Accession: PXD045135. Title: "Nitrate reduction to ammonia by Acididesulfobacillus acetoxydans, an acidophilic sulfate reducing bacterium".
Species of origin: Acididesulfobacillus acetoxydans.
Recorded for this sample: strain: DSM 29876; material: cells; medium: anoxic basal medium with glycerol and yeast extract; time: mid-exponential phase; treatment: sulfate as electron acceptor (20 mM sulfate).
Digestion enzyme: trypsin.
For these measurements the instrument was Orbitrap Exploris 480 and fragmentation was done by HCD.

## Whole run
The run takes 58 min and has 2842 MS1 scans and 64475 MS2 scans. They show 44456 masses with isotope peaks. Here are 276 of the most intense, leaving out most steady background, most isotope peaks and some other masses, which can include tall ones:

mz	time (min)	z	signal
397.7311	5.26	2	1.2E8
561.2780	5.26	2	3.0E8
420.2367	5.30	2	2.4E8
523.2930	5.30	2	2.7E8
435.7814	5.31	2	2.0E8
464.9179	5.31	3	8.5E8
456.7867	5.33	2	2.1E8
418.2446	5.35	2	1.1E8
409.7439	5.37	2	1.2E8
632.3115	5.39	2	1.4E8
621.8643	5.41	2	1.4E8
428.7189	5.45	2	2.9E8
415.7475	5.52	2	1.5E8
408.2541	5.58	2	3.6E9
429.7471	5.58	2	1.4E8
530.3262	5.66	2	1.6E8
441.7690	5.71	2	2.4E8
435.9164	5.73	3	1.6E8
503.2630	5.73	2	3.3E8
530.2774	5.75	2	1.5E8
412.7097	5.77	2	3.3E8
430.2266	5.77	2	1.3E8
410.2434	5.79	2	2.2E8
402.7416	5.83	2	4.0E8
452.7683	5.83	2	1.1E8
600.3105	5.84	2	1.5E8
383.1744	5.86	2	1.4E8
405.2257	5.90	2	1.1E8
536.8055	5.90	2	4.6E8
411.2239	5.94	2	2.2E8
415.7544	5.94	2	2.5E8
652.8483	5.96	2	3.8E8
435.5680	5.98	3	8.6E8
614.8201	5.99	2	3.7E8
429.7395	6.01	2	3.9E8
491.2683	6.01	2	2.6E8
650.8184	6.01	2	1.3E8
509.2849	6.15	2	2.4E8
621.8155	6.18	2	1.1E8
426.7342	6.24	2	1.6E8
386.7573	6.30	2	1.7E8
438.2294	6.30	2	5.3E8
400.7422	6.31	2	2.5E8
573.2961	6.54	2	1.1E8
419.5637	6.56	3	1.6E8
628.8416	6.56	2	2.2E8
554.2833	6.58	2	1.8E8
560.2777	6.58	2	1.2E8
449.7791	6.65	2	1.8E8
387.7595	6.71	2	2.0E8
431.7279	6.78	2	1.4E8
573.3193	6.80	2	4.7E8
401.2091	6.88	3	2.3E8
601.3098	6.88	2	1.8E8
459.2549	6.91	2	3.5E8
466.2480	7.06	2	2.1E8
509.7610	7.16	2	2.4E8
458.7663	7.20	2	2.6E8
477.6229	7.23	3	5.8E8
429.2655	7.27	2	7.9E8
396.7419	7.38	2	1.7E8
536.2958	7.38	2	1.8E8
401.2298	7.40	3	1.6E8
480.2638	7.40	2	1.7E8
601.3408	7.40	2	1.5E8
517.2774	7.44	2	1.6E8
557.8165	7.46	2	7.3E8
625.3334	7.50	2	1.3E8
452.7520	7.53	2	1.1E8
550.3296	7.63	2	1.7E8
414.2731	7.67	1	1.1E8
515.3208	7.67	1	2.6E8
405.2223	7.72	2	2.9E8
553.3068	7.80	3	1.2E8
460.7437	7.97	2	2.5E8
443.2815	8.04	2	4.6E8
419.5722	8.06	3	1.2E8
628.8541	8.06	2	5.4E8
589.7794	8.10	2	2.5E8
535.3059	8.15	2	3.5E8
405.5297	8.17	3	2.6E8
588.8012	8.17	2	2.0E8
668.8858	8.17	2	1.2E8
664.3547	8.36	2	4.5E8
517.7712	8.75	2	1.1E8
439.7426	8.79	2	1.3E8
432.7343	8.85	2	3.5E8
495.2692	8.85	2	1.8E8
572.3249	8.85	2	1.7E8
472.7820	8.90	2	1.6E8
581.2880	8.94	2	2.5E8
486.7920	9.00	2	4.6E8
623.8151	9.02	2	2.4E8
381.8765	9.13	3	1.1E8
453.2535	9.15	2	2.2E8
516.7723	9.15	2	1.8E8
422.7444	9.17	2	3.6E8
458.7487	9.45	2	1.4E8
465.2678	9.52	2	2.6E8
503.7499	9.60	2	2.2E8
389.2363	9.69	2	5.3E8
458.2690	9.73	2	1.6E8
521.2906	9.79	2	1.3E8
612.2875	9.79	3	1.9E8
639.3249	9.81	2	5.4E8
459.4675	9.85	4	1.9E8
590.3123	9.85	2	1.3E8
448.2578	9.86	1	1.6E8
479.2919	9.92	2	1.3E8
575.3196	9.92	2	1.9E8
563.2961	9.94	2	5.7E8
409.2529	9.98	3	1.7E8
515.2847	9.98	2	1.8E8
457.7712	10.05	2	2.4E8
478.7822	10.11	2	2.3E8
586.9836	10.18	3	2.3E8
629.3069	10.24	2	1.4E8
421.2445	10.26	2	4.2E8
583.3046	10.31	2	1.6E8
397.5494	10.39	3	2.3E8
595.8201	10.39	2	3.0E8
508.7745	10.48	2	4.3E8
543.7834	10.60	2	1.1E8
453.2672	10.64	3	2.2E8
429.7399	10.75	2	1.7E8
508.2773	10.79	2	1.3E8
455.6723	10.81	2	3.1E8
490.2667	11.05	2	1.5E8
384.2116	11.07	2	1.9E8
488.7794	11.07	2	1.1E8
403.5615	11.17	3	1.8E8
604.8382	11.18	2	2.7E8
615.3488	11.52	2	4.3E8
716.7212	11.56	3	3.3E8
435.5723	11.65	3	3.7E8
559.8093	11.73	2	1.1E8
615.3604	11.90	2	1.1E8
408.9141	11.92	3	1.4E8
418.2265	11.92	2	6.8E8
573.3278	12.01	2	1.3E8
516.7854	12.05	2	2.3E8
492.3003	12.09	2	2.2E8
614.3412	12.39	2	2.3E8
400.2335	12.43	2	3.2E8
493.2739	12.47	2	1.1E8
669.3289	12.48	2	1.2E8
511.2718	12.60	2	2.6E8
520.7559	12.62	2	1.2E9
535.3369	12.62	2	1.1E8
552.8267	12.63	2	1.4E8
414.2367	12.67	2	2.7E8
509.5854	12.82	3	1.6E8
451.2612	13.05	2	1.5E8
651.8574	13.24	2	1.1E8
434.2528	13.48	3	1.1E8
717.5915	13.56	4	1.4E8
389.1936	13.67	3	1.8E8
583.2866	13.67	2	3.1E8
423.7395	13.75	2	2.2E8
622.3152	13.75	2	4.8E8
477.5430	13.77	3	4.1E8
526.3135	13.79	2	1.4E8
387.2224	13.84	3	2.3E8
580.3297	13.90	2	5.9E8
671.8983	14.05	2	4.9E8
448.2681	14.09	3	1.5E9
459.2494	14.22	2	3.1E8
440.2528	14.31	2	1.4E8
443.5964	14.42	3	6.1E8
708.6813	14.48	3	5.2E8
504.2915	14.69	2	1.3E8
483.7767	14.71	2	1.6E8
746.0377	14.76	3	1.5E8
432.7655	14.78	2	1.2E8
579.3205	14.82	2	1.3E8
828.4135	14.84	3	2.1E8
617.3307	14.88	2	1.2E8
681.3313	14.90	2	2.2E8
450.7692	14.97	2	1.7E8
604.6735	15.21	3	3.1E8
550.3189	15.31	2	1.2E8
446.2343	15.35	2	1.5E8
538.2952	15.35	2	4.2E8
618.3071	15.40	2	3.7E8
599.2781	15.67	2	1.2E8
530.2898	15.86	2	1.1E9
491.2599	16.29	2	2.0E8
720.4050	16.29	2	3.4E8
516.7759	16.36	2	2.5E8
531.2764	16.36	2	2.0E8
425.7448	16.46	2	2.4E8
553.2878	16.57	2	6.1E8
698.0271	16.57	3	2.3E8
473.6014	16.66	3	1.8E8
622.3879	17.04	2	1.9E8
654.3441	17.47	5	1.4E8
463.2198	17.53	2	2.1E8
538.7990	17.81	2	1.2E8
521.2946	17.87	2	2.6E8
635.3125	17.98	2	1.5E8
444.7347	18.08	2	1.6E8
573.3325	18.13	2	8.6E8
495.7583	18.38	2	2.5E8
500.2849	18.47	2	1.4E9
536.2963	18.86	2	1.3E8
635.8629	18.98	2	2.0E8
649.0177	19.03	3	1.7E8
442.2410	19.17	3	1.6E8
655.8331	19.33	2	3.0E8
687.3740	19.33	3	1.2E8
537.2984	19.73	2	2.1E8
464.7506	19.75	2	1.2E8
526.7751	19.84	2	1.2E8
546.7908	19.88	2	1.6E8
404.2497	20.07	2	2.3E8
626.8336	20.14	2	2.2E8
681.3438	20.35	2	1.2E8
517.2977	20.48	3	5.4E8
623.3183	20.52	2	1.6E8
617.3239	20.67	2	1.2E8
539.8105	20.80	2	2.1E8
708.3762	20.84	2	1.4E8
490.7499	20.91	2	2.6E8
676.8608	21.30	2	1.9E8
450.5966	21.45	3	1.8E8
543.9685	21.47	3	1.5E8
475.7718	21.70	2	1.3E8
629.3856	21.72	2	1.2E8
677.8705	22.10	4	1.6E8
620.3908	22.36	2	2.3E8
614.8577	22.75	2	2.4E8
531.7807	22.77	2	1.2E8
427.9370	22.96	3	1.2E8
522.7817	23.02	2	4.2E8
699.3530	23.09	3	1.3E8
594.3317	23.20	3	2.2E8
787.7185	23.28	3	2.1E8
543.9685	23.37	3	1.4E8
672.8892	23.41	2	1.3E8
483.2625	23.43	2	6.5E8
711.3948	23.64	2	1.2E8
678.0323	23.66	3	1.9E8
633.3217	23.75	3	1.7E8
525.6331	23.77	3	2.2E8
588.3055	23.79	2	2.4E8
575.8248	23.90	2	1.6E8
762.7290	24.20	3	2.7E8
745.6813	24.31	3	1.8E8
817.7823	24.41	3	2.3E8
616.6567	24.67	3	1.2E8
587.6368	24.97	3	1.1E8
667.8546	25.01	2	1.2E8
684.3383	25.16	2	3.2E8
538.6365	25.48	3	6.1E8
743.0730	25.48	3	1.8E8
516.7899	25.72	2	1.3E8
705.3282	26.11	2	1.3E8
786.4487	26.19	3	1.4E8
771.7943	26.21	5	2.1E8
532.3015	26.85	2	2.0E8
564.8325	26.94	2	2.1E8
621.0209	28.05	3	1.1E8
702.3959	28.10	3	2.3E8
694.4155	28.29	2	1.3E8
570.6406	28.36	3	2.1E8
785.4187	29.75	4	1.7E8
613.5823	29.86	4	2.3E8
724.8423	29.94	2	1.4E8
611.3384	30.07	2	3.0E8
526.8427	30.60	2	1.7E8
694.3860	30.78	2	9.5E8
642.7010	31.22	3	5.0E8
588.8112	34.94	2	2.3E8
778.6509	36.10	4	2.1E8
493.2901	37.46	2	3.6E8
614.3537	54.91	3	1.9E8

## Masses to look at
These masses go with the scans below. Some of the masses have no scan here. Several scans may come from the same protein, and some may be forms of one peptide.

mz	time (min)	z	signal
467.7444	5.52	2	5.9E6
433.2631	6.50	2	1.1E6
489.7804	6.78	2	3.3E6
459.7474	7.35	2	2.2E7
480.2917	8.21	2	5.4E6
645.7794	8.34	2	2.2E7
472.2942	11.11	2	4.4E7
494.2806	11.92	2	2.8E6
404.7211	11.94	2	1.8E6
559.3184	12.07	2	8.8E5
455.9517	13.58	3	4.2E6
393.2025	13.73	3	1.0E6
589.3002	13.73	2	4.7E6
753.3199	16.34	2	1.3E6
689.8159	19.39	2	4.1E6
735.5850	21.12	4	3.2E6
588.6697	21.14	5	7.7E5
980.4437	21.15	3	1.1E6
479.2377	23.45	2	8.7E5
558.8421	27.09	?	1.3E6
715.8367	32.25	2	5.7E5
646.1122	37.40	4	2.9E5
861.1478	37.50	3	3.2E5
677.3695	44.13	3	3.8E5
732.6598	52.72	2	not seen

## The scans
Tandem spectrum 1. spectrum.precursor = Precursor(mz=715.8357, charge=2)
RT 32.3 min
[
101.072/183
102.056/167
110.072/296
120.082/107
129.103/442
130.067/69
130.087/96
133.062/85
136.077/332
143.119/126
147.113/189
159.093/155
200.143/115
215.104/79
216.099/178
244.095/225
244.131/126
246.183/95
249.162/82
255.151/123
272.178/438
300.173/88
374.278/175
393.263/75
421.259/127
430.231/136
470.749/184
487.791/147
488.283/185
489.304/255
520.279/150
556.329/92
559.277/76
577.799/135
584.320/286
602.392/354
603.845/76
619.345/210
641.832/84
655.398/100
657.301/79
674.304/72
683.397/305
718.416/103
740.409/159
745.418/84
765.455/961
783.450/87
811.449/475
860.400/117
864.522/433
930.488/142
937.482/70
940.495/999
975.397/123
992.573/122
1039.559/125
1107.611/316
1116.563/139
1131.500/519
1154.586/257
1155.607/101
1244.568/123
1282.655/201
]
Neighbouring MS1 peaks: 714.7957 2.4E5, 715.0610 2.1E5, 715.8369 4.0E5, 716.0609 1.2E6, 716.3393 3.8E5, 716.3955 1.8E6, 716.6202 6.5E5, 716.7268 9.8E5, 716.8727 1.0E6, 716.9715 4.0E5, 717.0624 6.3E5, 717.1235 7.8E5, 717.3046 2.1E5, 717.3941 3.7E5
Peptide candidates:
#1 WLGVDWDEGPEK (99%)
Source protein: Glutamate--tRNA ligase (gltX, A0A8S0XXG8)
Matched peaks: imm(E) = 102.06, y1-H2O = 129.10, y1-NH3 = 130.09, y1 = 147.11, imm(W) = 159.09, a2 = 272.18, b2 = 300.17, y4 = 430.23, y5 = 559.28, y6 = 674.30, y8 = 975.40, y10 = 1131.50, y11 = 1244.57
Apparently also in the isolation window: GLLHYVGAEVDQVYLDKVK [z=3] - y2 = 246.18, y3 = 374.28, b4 = 421.26, y4 = 489.30, b5 = 584.32, y5 = 602.39, b7 = 740.41, y6 = 765.46, b8 = 811.45, y7 = 864.52, b9 = 940.50, b10 = 1039.56, y9 = 1107.61, b11 = 1154.59, b12 = 1282.66

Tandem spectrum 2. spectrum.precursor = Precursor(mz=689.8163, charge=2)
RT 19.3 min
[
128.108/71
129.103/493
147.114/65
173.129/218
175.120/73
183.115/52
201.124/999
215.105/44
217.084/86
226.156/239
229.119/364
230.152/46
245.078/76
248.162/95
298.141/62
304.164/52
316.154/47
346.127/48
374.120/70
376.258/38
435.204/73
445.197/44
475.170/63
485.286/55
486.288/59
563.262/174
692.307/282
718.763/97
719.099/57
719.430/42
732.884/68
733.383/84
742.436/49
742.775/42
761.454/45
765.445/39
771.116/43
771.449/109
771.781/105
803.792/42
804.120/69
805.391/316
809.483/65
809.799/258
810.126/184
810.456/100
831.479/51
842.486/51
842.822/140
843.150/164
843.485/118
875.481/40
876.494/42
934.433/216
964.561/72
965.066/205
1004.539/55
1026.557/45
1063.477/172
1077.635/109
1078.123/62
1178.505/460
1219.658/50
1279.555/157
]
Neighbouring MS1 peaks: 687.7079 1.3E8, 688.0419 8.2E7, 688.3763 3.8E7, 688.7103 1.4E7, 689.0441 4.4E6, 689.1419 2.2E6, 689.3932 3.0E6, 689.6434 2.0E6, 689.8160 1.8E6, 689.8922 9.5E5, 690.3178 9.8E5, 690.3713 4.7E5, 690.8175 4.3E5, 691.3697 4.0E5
Peptide candidates:
#1 VTDEELEQMER (99%)
Source protein: FCD domain protein (DEACI_0522, A0A8S0W1U0)
Matched peaks: a2 = 173.13, y1 = 175.12, b2-H2O = 183.12, b2 = 201.12, int TD = 217.08, int DE = 245.08, b3-H2O = 298.14, y2 = 304.16, b3 = 316.15, int TDE = 346.13, int DEE = 374.12, y3 = 435.20, b4 = 445.20, int TDEE = 475.17, y4 = 563.26, y5 = 692.31, y6 = 805.39, y7 = 934.43, y8 = 1063.48, y9 = 1178.51, y10 = 1279.56

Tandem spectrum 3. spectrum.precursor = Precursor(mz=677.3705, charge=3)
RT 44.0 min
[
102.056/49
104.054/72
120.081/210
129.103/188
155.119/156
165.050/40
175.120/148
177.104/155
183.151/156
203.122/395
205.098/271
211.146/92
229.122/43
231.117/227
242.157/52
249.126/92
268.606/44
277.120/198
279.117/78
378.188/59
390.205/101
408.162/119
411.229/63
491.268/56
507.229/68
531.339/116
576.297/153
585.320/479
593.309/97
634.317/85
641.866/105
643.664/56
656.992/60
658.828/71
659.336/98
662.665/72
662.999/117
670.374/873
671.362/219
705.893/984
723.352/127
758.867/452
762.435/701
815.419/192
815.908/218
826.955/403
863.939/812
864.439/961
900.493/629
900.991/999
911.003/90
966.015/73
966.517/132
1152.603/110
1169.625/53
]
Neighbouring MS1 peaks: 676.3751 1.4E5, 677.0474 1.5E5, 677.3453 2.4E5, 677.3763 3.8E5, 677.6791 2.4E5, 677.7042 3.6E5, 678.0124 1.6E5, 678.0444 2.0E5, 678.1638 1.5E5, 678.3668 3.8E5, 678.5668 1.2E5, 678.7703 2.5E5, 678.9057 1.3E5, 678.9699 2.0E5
Peptide candidates:
#1 VMFELAGIPEEVAREALR (99%)
Source protein: Large ribosomal subunit protein uL16 (rplP, A0A8S0W1Z0)
Matched peaks: imm(E) = 102.06, imm(M) = 104.05, imm(F) = 120.08, y1 = 175.12, int IP-CO = 183.15, a2 = 203.12, int IP = 211.15, int EV = 229.12, b2 = 231.12, int FE-CO = 249.13, int FE = 277.12, int MF = 279.12, b3 = 378.19, int FEL = 390.21, int MFE = 408.16, b4 = 507.23, y10++ = 585.32, y11++ = 641.87, y12++ = 670.37, prec-H2O+++ = 671.36, y13++ = 705.89, y14++ = 762.44, y15++ = 826.96, y16++ = 900.49, y16++ 13C = 900.99, y17++ = 966.02, y17++ 13C = 966.52, y10-NH3 = 1152.60, y10 = 1169.63

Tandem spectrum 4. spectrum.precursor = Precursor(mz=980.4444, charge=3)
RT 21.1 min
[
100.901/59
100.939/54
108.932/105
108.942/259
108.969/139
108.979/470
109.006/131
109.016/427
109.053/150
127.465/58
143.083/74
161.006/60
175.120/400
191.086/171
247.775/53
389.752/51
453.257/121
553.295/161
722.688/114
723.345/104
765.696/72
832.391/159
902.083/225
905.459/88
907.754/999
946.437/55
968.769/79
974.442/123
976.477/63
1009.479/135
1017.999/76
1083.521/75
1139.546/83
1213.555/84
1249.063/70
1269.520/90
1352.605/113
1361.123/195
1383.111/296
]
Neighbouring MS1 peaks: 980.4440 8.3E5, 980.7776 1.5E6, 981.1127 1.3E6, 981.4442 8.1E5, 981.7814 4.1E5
Peptide candidates:
#1 SMPEAEEMPEAERMSEAERMSEVKR (90%)
Source protein: 2Fe-2S ferredoxin-type iron-sulfur binding domain protein (DEACI_0299, A0A8S0Y0B7)
Matched peaks: y1 = 175.12, a2 = 191.09, y7++ = 453.26, y9++ = 553.30, y23+++ = 907.75, prec-H2O+++ = 974.44, y17-NH3++ = 1009.48, y17++ = 1018.00, y18++ = 1083.52, b22++ = 1269.52, y23-NH3++ = 1352.61, y23++ = 1361.12, b24++ = 1383.11

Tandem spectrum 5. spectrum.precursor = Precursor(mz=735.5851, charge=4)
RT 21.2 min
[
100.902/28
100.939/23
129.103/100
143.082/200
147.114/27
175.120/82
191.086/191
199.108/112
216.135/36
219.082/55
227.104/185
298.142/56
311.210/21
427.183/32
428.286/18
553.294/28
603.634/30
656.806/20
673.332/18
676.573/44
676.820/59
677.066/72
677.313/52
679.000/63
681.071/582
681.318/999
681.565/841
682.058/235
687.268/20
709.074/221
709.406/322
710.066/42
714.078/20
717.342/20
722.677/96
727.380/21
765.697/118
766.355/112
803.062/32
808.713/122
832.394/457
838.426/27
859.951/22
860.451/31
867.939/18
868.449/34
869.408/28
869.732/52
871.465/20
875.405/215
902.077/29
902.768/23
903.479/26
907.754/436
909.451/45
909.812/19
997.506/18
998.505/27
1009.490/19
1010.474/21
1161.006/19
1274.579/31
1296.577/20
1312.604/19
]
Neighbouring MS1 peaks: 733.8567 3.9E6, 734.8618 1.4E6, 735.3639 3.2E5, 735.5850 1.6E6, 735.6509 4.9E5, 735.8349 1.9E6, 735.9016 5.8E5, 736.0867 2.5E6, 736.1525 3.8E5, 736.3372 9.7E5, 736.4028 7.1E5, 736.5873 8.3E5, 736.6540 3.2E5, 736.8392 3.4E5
The same neutral mass as scan 4, at another charge and at about the same time. Recurring here: scan 4's y1, y9++ and y23+++.
Peptide candidates:
#1 SMPEAEEMPEAERMSEAERMSEVKR (90%)
Source protein: 2Fe-2S ferredoxin-type iron-sulfur binding domain protein (DEACI_0299, A0A8S0Y0B7)
Matched peaks: y1 = 175.12, a2 = 191.09, b2 = 219.08, int PEA = 298.14, int PEAE = 427.18, y9++ = 553.29, y15+++ = 603.63, y22++++ = 656.81, y17+++ = 679.00, y23++++ = 681.07, y23++++ 13C = 681.32, y23++++ 13C2 = 681.57, int PEAEEM = 687.27, y18+++ = 722.68, y19+++ = 765.70, y20+++ = 808.71, y21+++ = 832.39, y22+++ = 875.41, y23+++ = 907.75, y17-NH3++ = 1009.49, y22++ = 1312.60

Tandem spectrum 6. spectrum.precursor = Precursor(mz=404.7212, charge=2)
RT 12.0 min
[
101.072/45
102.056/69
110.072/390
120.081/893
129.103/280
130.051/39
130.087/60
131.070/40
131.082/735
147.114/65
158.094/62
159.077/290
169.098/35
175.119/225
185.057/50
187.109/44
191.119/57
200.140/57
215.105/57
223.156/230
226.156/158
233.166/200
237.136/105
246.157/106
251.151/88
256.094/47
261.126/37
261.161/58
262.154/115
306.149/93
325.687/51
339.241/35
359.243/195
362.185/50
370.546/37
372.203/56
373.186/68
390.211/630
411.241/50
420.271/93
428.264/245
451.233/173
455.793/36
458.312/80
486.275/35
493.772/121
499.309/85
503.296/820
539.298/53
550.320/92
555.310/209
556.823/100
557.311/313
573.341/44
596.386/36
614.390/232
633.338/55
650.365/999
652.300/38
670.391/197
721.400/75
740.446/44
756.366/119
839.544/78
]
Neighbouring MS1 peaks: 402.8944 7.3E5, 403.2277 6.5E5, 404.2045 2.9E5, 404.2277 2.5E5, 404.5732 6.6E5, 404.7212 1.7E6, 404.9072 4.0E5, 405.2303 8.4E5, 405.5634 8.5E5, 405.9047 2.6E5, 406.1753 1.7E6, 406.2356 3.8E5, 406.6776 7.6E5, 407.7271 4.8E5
Peptide candidates:
#1 SAFLQSR (99%)
Source protein: Alcohol dehydrogenase, iron-type, conserved site (DEACI_0748, A0A8S0W1X7)
Matched peaks: imm(Q) = 101.07, imm(F) = 120.08, a2 = 131.08, y1-NH3 = 158.09, b2 = 159.08, y1 = 175.12, int FL-CO = 233.17, int FL = 261.16, y2 = 262.15, b3 = 306.15, y5++ = 325.69, y3-H2O = 372.20, y3-NH3 = 373.19, y3 = 390.21, y4-NH3 = 486.28, y4 = 503.30, y5-NH3 = 633.34, y5 = 650.37, y6 = 721.40
Apparently also in the isolation window: NLRQEDVLAR [z=3] - y2 = 246.16, y3 = 359.24, y4 = 458.31, y5 = 573.34, b6 = 756.37

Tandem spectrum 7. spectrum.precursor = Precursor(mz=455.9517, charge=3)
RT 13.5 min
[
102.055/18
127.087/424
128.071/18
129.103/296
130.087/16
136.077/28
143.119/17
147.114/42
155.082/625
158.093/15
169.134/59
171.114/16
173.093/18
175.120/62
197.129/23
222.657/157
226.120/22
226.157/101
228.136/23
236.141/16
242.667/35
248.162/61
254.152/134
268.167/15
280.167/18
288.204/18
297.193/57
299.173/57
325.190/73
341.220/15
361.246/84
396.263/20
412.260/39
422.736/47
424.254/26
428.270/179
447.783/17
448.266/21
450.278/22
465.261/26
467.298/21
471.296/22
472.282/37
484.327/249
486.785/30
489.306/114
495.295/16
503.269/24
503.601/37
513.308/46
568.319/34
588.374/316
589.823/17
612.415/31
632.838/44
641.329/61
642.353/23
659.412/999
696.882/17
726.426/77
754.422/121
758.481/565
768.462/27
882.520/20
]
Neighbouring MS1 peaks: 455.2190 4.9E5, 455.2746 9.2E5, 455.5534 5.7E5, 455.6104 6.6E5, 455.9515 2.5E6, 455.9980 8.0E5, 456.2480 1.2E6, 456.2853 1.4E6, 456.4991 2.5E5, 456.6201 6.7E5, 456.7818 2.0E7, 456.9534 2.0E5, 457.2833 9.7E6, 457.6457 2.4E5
Peptide candidates:
#1 GRLEQGLKPVIR (90%)
Source protein: Glutamate--tRNA ligase (gltX, A0A8S0XXG8)
Matched peaks: imm(E) = 102.06, y1-NH3 = 158.09, y1 = 175.12, y4++ = 242.67, y2 = 288.20, prec-NH3+++ = 450.28, y4-NH3 = 467.30, y4 = 484.33, y5 = 612.42, b6 = 641.33, a7 = 726.43, b7 = 754.42, b8 = 882.52
Apparently also in the isolation window: GPVAVQLTK [z=2] - y1 = 147.11, b2 = 155.08, y2 = 248.16, b3 = 254.15, b4 = 325.19, y3 = 361.25, b5 = 424.25, y4 = 489.31, y5 = 588.37, y6 = 659.41, y7 = 758.48

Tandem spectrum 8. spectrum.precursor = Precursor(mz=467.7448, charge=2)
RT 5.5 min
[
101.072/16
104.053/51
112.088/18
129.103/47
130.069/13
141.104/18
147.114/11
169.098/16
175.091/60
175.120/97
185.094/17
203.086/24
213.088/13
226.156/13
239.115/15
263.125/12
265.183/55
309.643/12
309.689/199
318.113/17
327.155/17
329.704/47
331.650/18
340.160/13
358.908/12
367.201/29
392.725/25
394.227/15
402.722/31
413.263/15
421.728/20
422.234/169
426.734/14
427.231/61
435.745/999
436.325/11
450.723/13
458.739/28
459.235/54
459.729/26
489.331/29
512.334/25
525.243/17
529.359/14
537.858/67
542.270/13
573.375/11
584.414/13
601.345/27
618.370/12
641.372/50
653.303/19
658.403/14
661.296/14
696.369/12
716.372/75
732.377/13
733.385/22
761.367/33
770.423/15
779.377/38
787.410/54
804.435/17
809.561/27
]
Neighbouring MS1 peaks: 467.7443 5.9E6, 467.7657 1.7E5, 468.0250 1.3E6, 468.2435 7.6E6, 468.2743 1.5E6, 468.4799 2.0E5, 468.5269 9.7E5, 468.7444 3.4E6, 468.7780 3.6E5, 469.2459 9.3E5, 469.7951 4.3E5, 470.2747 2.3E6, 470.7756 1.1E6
Peptide candidates:
#1 M(ox)EEVRVR (99%)
Source protein: Glutamate--tRNA ligase (gltX, A0A8S0XXG8)
Matched peaks: imm(M) = 104.05, imm(R-NH3) = 112.09, y1 = 175.12, b2-CH4SO = 213.09, y4++ = 265.18, y5++ = 329.70, y6++ = 394.23, y3-NH3 = 413.26, prec-CH4SO++ = 435.75, prec-H2O++ = 458.74, prec-NH3++ = 459.24, y4-NH3 = 512.33, y4 = 529.36, y5-NH3 = 641.37, y5 = 658.40, b5 = 661.30, b6-CH4SO = 696.37, y6-NH3 = 770.42
Apparently also in the isolation window: THTANQAAPPAPKPIVKK [z=4] - y1 = 147.11, b2 = 239.12, b3 = 340.16, b5 = 525.24, y5 = 584.41, b6 = 653.30, y7 = 809.56

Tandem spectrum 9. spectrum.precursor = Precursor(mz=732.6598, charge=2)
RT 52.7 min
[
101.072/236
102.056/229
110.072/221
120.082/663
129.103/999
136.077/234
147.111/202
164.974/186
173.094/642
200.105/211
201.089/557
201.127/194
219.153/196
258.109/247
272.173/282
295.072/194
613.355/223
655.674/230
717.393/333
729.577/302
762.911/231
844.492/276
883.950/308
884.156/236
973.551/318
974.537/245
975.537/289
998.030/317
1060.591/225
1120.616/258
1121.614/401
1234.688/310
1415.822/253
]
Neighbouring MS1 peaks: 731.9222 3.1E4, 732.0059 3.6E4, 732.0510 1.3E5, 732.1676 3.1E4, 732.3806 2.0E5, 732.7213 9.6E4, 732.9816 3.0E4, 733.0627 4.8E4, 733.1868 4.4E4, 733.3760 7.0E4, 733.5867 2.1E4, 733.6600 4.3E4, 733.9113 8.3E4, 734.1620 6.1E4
Peptide candidates: no peptide assigned

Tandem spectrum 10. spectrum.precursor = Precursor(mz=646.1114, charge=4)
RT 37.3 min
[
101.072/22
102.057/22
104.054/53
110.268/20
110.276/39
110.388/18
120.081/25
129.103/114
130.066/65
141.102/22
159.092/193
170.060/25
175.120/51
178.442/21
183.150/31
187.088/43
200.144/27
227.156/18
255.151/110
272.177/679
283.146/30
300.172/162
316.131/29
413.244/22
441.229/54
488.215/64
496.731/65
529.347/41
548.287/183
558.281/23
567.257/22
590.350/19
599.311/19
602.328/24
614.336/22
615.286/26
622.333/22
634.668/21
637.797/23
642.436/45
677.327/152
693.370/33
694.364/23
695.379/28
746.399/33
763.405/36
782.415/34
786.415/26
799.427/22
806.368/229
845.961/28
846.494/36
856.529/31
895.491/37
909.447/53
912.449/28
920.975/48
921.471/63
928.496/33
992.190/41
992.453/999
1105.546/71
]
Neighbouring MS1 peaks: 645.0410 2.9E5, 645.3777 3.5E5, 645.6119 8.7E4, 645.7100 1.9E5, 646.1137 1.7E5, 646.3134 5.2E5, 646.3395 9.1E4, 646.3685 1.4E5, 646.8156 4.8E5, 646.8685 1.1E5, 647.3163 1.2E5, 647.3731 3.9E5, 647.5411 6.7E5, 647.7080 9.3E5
Peptide candidates:
#1 AATKSGPLGEFRPVNAEDVLQILR (90%)
Source protein: Alcohol dehydrogenase, iron-type, conserved site (DEACI_0748, A0A8S0W1X7)
Matched peaks: imm(Q) = 101.07, imm(E) = 102.06, imm(F) = 120.08, y1 = 175.12, y4 = 529.35, b12-H2O++ = 599.31, y5 = 642.44, b15++ = 763.41, y7 = 856.53, b18-NH3++ = 912.45, b18++ = 920.98, b18++ 13C = 921.47, y16++ = 928.50
Apparently also in the isolation window: WIWEEPFER [z=2] - b2 = 300.17, y4 = 548.29, y5 = 677.33, y6 = 806.37, y7 = 992.45

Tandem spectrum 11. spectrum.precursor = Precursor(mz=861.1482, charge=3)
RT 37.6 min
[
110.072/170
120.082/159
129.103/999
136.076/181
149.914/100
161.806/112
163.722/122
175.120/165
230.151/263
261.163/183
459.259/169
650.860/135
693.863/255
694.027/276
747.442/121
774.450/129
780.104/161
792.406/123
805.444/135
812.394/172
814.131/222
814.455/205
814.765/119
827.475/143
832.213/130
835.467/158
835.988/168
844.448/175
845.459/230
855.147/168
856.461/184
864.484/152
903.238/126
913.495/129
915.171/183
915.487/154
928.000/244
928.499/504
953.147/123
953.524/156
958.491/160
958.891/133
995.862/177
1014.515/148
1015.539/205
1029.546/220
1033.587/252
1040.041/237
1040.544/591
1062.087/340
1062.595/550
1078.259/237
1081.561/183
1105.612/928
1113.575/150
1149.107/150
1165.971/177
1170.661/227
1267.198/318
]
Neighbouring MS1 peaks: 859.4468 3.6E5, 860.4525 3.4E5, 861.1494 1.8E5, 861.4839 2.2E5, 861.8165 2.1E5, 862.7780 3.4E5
Peptide candidates:
#1 AATKSGPLGEFRPVNAEDVLQILR (90%)
Source protein: Alcohol dehydrogenase, iron-type, conserved site (DEACI_0748, A0A8S0W1X7)
Matched peaks: imm(F) = 120.08, y1 = 175.12, b5 = 459.26, y21+++ = 780.10, y14++ = 835.47, prec-H2O+++ = 855.15, y16++ = 928.50, y18++ = 1033.59, y19++ = 1062.09, y19++ 13C = 1062.60, y20++ = 1105.61, y10 = 1170.66

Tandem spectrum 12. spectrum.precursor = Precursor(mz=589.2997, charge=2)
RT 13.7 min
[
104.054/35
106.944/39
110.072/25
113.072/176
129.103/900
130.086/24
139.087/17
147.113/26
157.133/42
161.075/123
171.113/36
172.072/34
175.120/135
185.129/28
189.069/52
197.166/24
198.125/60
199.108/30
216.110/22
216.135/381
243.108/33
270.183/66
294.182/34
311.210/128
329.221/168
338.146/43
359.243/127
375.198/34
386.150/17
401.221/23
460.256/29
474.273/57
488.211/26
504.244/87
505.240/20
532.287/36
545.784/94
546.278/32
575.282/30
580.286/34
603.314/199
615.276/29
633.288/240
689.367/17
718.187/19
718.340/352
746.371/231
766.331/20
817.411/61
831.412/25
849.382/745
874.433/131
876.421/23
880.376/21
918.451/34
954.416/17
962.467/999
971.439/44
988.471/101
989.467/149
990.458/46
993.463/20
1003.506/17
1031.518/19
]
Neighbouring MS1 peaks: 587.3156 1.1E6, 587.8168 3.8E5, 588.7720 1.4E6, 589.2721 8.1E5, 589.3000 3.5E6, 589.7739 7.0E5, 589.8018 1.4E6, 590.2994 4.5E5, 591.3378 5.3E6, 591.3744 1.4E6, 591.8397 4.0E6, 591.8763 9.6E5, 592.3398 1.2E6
Peptide candidates:
#1 SKLMDEDALR (99%)
Source protein: Bifunctional protein PyrR (pyrR, A0A8S0X6W9)
Matched peaks: imm(M) = 104.05, int AL-CO = 157.13, y1 = 175.12, int AL = 185.13, b2-H2O = 198.13, b2-NH3 = 199.11, b2 = 216.14, b3-H2O = 311.21, b3 = 329.22, y3 = 359.24, b4 = 460.26, y4 = 474.27, y9++ = 545.78, y5 = 603.31, y6 = 718.34, y7 = 849.38, y8 = 962.47
Apparently also in the isolation window: GMNGAIEEAER [z=2] - b2 = 189.07, y3 = 375.20, y4 = 504.24, y5 = 633.29, y6 = 746.37, y7 = 817.41, y8 = 874.43, y9 = 988.47

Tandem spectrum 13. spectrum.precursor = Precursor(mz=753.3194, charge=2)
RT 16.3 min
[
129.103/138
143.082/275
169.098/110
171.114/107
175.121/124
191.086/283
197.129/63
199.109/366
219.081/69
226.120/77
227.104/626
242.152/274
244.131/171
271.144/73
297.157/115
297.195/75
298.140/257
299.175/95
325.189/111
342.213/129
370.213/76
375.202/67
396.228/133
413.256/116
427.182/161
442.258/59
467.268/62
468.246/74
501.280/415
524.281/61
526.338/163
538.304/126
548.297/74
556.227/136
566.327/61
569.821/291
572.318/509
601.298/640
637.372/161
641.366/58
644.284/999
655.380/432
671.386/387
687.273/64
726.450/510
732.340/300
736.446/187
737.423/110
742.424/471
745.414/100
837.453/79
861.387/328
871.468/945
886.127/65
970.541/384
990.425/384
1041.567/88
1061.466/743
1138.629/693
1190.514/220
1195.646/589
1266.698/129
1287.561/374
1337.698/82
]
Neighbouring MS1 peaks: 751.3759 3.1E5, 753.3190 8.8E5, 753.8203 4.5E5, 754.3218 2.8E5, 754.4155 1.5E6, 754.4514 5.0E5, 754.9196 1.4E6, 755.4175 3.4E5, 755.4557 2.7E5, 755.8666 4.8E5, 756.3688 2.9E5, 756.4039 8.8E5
Peptide candidates:
#1 SMPEAEEMPEAER (99%)
Source protein: 2Fe-2S ferredoxin-type iron-sulfur binding domain protein (DEACI_0299, A0A8S0Y0B7)
Matched peaks: y1 = 175.12, a2 = 191.09, b2 = 219.08, int PEA = 298.14, y3 = 375.20, int PEAEE = 556.23, y5 = 601.30, y11++ = 644.28, int PEAEEM = 687.27, y6 = 732.34, y7 = 861.39, y8 = 990.43, y9 = 1061.47, y10 = 1190.51, y11 = 1287.56

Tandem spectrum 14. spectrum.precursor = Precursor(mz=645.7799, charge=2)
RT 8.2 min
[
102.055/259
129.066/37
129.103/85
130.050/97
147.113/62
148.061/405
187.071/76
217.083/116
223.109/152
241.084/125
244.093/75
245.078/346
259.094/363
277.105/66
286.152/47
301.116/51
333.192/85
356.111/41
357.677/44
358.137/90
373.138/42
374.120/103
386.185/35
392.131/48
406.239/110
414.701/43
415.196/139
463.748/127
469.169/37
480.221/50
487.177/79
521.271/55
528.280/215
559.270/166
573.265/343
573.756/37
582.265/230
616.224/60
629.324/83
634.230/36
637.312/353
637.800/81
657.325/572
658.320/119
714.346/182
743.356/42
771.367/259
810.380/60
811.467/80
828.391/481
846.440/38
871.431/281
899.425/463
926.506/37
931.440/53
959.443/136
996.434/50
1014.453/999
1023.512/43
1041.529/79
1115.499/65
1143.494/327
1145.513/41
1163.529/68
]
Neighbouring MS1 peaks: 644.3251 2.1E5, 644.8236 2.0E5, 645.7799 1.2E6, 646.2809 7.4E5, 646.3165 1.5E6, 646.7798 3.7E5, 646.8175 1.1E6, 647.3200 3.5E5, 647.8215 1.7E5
Peptide candidates:
#1 REELEGGGADEE (99%)
Source protein: Large ribosomal subunit protein uL16 (rplP, A0A8S0W1Z0)
Matched peaks: imm(E) = 102.06, int GA = 129.07, y1-H2O = 130.05, y1 = 148.06, int EG = 187.07, int DE-CO = 217.08, int EGG = 244.09, int DE = 245.08, y2-H2O = 259.09, y2 = 277.11, b2 = 286.15, int EGGG = 301.12, b6++ = 357.68, int GADE = 373.14, y3-H2O = 374.12, b7++ = 386.19, y3 = 392.13, b8++ = 414.70, b3 = 415.20, b4 = 528.28, y7-H2O = 616.22, a5 = 629.32, y7 = 634.23, b5 = 657.33, b6 = 714.35, b7 = 771.37, b8-H2O = 810.38, b8 = 828.39, a9 = 871.43, b9 = 899.43, b10-H2O = 996.43, b10 = 1014.45, a11 = 1115.50, b11 = 1143.49
Apparently also in the isolation window: SYDDKRGHWK [z=2] - y1 = 147.11, y2 = 333.19, y6 = 811.47, y7 = 926.51, b8 = 959.44, y8 = 1041.53, b9 = 1145.51

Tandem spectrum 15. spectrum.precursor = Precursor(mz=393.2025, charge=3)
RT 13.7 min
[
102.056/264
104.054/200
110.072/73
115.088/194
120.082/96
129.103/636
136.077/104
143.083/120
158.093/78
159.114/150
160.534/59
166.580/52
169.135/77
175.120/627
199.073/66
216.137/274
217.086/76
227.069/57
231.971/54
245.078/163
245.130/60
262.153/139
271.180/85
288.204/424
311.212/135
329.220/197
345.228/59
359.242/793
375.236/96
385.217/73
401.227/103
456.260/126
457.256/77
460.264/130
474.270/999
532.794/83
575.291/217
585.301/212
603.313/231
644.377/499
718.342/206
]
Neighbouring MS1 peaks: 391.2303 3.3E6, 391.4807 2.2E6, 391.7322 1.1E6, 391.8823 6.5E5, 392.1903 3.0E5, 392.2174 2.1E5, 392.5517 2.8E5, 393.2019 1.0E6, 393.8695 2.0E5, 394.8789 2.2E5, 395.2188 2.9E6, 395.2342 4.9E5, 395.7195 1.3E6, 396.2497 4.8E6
The same neutral mass as scan 12, at another charge and at about the same time. Shared peaks include scan 12's b2, b3, b4, y1, y3, y4, y5 and y6.
Peptide candidates:
#1 SKLMDEDALR (99%)
Source protein: Bifunctional protein PyrR (pyrR, A0A8S0X6W9)
Matched peaks: imm(E) = 102.06, imm(M) = 104.05, y1-NH3 = 158.09, y1 = 175.12, b2 = 216.14, int DE-H2O = 227.07, int DE = 245.08, y2-NH3 = 271.18, y2 = 288.20, b3-H2O = 311.21, b3 = 329.22, y3 = 359.24, y4-H2O = 456.26, b4 = 460.26, y4 = 474.27, b5 = 575.29, y5-H2O = 585.30, y5 = 603.31, y6 = 718.34

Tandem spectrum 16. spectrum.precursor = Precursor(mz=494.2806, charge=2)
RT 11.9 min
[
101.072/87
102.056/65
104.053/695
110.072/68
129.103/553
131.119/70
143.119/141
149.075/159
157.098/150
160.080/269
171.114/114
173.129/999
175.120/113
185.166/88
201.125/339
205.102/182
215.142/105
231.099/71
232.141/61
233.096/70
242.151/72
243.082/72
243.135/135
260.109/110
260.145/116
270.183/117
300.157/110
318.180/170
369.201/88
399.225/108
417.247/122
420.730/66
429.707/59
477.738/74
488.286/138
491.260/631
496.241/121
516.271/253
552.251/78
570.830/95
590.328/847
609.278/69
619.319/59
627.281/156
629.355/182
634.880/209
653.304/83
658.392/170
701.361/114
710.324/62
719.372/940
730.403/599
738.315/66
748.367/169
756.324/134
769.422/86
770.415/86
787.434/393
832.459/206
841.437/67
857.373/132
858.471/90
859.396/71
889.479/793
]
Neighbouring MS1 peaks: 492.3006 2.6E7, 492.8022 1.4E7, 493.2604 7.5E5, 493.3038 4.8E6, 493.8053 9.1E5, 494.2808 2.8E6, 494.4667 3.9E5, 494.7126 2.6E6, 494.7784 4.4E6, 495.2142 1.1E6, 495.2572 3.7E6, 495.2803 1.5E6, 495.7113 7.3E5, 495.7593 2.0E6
Peptide candidates:
#1 TVEGLAVNGK (99%)
Source protein: 2Fe-2S ferredoxin-type iron-sulfur binding domain protein (DEACI_0299, A0A8S0Y0B7)
Matched peaks: imm(E) = 102.06, y1-H2O = 129.10, a2 = 173.13, b2 = 201.13, y3 = 318.18, y4 = 417.25, y5 = 488.29, y7 = 658.39, y8-H2O = 769.42, y8-NH3 = 770.42, y8 = 787.43
Apparently also in the isolation window: VGLEVSQTR [z=2] - b2 = 157.10, y1 = 175.12, b3 = 270.18, b4 = 399.23, y4 = 491.26, y5 = 590.33, y6 = 719.37, y7 = 832.46, y8 = 889.48

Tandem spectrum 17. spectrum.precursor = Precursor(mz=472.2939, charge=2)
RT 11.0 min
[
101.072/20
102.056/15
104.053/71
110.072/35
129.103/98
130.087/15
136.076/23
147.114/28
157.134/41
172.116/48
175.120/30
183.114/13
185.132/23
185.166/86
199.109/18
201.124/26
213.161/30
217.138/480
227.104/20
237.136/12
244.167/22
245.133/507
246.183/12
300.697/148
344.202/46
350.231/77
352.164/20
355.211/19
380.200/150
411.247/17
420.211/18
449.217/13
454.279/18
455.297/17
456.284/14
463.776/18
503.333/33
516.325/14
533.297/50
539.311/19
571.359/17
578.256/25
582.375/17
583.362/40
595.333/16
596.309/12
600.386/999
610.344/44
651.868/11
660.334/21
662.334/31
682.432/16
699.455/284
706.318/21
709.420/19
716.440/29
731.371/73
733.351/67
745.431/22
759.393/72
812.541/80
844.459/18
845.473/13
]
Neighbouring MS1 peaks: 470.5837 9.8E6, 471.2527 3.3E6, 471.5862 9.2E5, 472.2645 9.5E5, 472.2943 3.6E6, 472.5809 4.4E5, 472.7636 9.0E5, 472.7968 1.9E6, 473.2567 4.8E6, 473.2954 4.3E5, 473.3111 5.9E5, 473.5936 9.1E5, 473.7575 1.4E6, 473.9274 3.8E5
Peptide candidates:
#1 MLVPTRVK (99%)
Source protein: Large ribosomal subunit protein uL16 (rplP, A0A8S0W1Z0)
Matched peaks: imm(M) = 104.05, y1-H2O = 129.10, y1-NH3 = 130.09, y1 = 147.11, int LV-CO = 185.17, int PT = 199.11, int LV = 213.16, a2 = 217.14, b2 = 245.13, y2 = 246.18, y5++ = 300.70, b3 = 344.20, y6++ = 350.23, int PTR = 355.21, int VPTR = 454.28, prec-NH3++ = 463.78, y4 = 503.33, y5-H2O = 582.38, y5-NH3 = 583.36, y5 = 600.39, y6-NH3 = 682.43, y6 = 699.46, y7 = 812.54
Apparently also in the isolation window: HVDPEQVAQHVR [z=3] - y1 = 175.12, b2 = 237.14, b3 = 352.16, y3 = 411.25, b4 = 449.22, y4 = 539.31, b5 = 578.26, y5 = 610.34, b6 = 706.32

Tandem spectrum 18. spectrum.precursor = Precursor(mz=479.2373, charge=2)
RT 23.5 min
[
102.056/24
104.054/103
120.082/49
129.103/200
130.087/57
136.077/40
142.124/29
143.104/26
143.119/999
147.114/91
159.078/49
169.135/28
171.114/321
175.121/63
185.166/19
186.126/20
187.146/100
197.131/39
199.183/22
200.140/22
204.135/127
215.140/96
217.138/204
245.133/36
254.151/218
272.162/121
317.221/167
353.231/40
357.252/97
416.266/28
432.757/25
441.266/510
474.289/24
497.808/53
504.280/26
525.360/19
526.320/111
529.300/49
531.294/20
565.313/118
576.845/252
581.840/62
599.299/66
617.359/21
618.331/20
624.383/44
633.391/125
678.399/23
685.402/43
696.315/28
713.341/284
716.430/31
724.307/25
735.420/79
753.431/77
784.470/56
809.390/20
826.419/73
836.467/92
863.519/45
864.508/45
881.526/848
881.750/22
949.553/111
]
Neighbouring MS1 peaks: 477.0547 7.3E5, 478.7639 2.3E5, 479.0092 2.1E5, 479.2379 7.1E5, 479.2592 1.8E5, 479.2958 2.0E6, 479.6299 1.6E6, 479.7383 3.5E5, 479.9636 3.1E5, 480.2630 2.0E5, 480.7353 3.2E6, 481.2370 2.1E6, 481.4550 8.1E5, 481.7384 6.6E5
Peptide candidates:
#1 MLNFNYR (90%)
Source protein: Alcohol dehydrogenase, iron-type, conserved site (DEACI_0748, A0A8S0W1X7)
Matched peaks: imm(M) = 104.05, imm(F) = 120.08, imm(Y) = 136.08, y1 = 175.12, a2 = 217.14, b2 = 245.13, y4 = 599.30, y5-NH3 = 696.32, y5 = 713.34, y6-NH3 = 809.39, y6 = 826.42
Apparently also in the isolation window: AVLTGLPVRPDIGK [z=3] - y1 = 147.11, b2 = 171.11, y2 = 204.14, y3 = 317.22, y5 = 529.30, y6 = 685.40, y7 = 784.47, y8 = 881.53

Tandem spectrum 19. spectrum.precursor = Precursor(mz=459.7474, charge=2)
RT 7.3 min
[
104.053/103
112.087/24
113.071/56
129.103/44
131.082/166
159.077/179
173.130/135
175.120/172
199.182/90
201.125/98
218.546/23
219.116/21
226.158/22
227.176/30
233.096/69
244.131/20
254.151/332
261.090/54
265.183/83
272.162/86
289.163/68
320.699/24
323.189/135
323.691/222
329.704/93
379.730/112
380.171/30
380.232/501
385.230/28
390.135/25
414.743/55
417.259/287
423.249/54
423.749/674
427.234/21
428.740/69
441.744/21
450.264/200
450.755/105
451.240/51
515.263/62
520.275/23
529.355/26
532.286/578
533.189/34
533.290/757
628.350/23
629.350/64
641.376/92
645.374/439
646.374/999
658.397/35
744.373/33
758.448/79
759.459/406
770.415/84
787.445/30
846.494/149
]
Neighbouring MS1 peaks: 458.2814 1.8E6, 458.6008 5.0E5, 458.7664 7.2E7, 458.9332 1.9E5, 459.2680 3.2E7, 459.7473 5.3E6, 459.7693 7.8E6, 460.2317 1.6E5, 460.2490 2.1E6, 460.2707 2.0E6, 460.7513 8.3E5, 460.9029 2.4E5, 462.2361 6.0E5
Against scan 8, the neutral mass is about 15.99 Da lighter. The peaks in common include that scan's y1, y4, y4++, y5 and y5++.
Peptide candidates:
#1 MEEVRVR (80%)
Source protein: Glutamate--tRNA ligase (gltX, A0A8S0XXG8), if the peptide is right
Matched peaks: imm(M) = 104.05, imm(R-NH3) = 112.09, y1 = 175.12, a2 = 233.10, b2 = 261.09, y4++ = 265.18, y5-H2O++ = 320.70, y5++ = 329.70, b3 = 390.14, prec-NH3++ = 451.24, y4 = 529.36, y5-NH3 = 641.38, y5 = 658.40, b6 = 744.37, y6-NH3 = 770.42, y6 = 787.45
Apparently also in the isolation window: ASLLDKNR [z=2] - b2 = 159.08, b3 = 272.16, y2 = 289.16, y3 = 417.26, y4 = 532.29, y5 = 645.37

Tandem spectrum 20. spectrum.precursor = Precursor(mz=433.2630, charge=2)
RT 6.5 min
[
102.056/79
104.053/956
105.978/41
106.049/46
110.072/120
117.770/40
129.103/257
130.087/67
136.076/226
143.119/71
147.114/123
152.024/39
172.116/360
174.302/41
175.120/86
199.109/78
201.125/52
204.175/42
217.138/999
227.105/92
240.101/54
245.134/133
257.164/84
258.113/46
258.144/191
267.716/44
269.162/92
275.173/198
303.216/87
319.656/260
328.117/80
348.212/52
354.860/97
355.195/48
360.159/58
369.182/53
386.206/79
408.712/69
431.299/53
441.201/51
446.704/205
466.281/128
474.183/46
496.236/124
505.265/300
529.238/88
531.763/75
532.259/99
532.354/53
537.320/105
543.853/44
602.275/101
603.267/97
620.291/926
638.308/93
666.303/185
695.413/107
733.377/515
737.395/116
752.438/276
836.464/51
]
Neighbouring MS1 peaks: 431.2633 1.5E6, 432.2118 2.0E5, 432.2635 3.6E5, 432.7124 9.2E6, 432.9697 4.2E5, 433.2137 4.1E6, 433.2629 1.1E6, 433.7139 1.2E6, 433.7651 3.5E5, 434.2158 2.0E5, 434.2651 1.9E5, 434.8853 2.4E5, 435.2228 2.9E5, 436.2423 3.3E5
Peptide candidates:
#1 LGYTGVKK (90%)
Source protein: 2Fe-2S ferredoxin-type iron-sulfur binding domain protein (DEACI_0299, A0A8S0Y0B7)
Matched peaks: y1-H2O = 129.10, y1-NH3 = 130.09, imm(Y) = 136.08, a2 = 143.12, y1 = 147.11, y6++ = 348.21, y4 = 431.30, y5 = 532.35, y6 = 695.41, y7 = 752.44

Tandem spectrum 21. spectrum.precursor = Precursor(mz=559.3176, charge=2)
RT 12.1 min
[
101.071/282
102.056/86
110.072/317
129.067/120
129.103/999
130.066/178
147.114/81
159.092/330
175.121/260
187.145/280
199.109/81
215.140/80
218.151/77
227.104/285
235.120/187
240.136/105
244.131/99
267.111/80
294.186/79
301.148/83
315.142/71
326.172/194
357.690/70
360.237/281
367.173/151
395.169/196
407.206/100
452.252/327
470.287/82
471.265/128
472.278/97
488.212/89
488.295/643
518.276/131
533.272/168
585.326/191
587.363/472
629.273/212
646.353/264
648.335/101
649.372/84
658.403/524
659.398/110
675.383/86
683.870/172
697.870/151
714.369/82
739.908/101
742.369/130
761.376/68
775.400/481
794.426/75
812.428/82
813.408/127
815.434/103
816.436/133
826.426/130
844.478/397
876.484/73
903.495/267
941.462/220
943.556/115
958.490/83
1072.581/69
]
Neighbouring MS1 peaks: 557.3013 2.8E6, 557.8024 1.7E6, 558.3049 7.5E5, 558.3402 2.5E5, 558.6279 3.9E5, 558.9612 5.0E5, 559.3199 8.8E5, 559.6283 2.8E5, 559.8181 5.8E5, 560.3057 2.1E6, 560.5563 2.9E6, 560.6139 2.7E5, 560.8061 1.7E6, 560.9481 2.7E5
Peptide candidates:
#1 TLKELAEASR (99%)
Source protein: Glutamate--tRNA ligase (gltX, A0A8S0XXG8)
Matched peaks: imm(E) = 102.06, y1 = 175.12, a2 = 187.15, b2 = 215.14, y8++ = 452.25, b4 = 472.28, y5 = 533.27, y6 = 646.35, y7 = 775.40, y8 = 903.50
Apparently also in the isolation window: GAEHPHLAQKPEVWAVQGKR [z=4] - b2 = 129.07, y3 = 360.24, b4 = 395.17, y4 = 488.30, y5 = 587.36, y6 = 658.40, b7 = 742.37, b8 = 813.41, b9 = 941.46, y8 = 943.56

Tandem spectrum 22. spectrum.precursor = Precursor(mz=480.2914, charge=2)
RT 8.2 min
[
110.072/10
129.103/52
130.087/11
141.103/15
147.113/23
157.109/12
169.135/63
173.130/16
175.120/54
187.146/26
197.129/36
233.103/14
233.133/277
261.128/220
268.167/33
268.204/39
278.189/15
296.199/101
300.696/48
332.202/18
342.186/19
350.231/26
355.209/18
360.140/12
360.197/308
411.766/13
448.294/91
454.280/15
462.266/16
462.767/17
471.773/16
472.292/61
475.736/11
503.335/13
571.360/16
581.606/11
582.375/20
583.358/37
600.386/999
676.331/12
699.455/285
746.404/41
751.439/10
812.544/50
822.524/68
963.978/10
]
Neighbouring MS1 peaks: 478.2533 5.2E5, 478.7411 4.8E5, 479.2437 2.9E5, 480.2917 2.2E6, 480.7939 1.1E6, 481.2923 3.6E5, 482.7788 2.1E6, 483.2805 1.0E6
Compared with scan 17, the neutral mass is about 16.00 Da heavier. Recurring here: scan 17's y1, y4, y5, y5++, y6, y6++ and y7. Moved by the same mass: that scan's b2 to 261.13, b3 to 360.20.
Peptide candidates:
#1 M(ox)LVPTRVK (99%)
Source protein: Large ribosomal subunit protein uL16 (rplP, A0A8S0W1Z0)
Matched peaks: y1-H2O = 129.10, y1-NH3 = 130.09, y1 = 147.11, b2-CH4SO = 197.13, a2 = 233.13, b2 = 261.13, b3-CH4SO = 296.20, y5++ = 300.70, a3 = 332.20, b3-H2O = 342.19, y6++ = 350.23, int PTR = 355.21, b3 = 360.20, prec-CH4SO++ = 448.29, int VPTR = 454.28, prec-NH3++ = 471.77, y4 = 503.34, y5-H2O = 582.38, y5-NH3 = 583.36, y5 = 600.39, y6 = 699.46, y7 = 812.54

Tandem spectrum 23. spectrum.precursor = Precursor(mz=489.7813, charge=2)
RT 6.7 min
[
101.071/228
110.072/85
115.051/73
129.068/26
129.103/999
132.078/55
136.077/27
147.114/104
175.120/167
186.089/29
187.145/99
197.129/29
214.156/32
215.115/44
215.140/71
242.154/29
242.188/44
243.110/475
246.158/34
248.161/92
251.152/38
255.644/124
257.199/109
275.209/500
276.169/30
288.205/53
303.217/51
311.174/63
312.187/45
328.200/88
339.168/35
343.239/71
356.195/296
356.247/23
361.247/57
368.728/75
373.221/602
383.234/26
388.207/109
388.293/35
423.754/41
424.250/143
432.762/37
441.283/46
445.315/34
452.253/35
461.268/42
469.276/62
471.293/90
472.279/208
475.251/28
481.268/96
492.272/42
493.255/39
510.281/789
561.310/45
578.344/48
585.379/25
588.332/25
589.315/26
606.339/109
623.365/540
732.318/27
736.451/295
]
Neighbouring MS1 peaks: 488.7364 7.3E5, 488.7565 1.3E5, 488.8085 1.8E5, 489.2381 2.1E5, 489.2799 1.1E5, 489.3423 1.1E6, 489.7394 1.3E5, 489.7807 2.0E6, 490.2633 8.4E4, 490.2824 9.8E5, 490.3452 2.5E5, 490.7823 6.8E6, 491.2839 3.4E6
Peptide candidates:
#1 GGQLIHPTR (99%)
Source protein: Glutamate--tRNA ligase (gltX, A0A8S0XXG8)
Matched peaks: imm(Q) = 101.07, imm(H) = 110.07, b2 = 115.05, y1 = 175.12, int GQ = 186.09, a3 = 215.12, b3 = 243.11, int IH = 251.15, y4++ = 255.64, y2 = 276.17, y5++ = 312.19, a4 = 328.20, b4-NH3 = 339.17, b4 = 356.20, y6++ = 368.73, y3 = 373.22, y7-H2O++ = 423.75, y7++ = 432.76, a5 = 441.28, b5-NH3 = 452.25, y8++ = 461.27, b5 = 469.28, prec-NH3++ = 481.27, y4-H2O = 492.27, y4-NH3 = 493.26, y4 = 510.28, a6 = 578.34, b6-H2O = 588.33, b6-NH3 = 589.32, b6 = 606.34, y5 = 623.37, y6 = 736.45

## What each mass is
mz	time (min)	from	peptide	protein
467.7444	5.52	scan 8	M(ox)EEVRVR	gltX
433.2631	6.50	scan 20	LGYTGVKK	2Fe-2S ferredoxin-type iron-sulfur binding domain protein (A0A8S0Y0B7)
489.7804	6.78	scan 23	GGQLIHPTR	gltX
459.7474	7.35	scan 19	MEEVRVR (uncertain)	gltX, if the peptide is right
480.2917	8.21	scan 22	M(ox)LVPTRVK	rplP
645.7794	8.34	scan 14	REELEGGGADEE	rplP
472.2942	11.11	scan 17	MLVPTRVK	rplP
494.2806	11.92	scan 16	TVEGLAVNGK	2Fe-2S ferredoxin-type iron-sulfur binding domain protein (A0A8S0Y0B7)
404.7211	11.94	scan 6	SAFLQSR	Alcohol dehydrogenase, iron-type, conserved site (A0A8S0W1X7)
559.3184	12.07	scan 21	TLKELAEASR	gltX
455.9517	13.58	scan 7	GRLEQGLKPVIR	gltX
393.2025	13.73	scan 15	SKLMDEDALR	pyrR
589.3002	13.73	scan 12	SKLMDEDALR	pyrR
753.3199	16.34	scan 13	SMPEAEEMPEAER	2Fe-2S ferredoxin-type iron-sulfur binding domain protein (A0A8S0Y0B7)
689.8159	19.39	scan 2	VTDEELEQMER	FCD domain protein (A0A8S0W1U0)
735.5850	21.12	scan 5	SMPEAEEMPEAERMSEAERMSEVKR	2Fe-2S ferredoxin-type iron-sulfur binding domain protein (A0A8S0Y0B7)
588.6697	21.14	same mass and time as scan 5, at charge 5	SMPEAEEMPEAERMSEAERMSEVKR	2Fe-2S ferredoxin-type iron-sulfur binding domain protein (A0A8S0Y0B7)
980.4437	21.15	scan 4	SMPEAEEMPEAERMSEAERMSEVKR	2Fe-2S ferredoxin-type iron-sulfur binding domain protein (A0A8S0Y0B7)
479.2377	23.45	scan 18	MLNFNYR	Alcohol dehydrogenase, iron-type, conserved site (A0A8S0W1X7)
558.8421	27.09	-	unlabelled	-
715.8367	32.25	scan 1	WLGVDWDEGPEK	gltX
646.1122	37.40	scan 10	AATKSGPLGEFRPVNAEDVLQILR	Alcohol dehydrogenase, iron-type, conserved site (A0A8S0W1X7)
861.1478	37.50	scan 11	AATKSGPLGEFRPVNAEDVLQILR	Alcohol dehydrogenase, iron-type, conserved site (A0A8S0W1X7)
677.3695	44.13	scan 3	VMFELAGIPEEVAREALR	rplP
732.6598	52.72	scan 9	unlabelled	-

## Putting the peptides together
- Scans 1, 7, 8, 21 and 23: 5 peptides of Glutamate--tRNA ligase (gltX, A0A8S0XXG8). These scans cover residues 1-7, 64-75, 144-155, 374-383 and 443-451 of its 496 residues. Scan 19 may belong here too.
- Scans 3, 14, 17 and 22: 3 peptides of Large ribosomal subunit protein uL16 (rplP, A0A8S0W1Z0). These scans cover residues 1-8, 102-119 and 134-145 of its 145 residues.
- Scans 4, 5, 13, 16 and 20: 4 peptides of 2Fe-2S ferredoxin-type iron-sulfur binding domain protein (DEACI_0299, A0A8S0Y0B7). These scans cover residues 6-30, 72-79 and 115-124 of its 210 residues.
- Scans 6, 10, 11 and 18: 3 peptides of Alcohol dehydrogenase, iron-type, conserved site (DEACI_0748, A0A8S0W1X7). These scans cover residues 1-7, 209-215 and 361-384 of its 387 residues.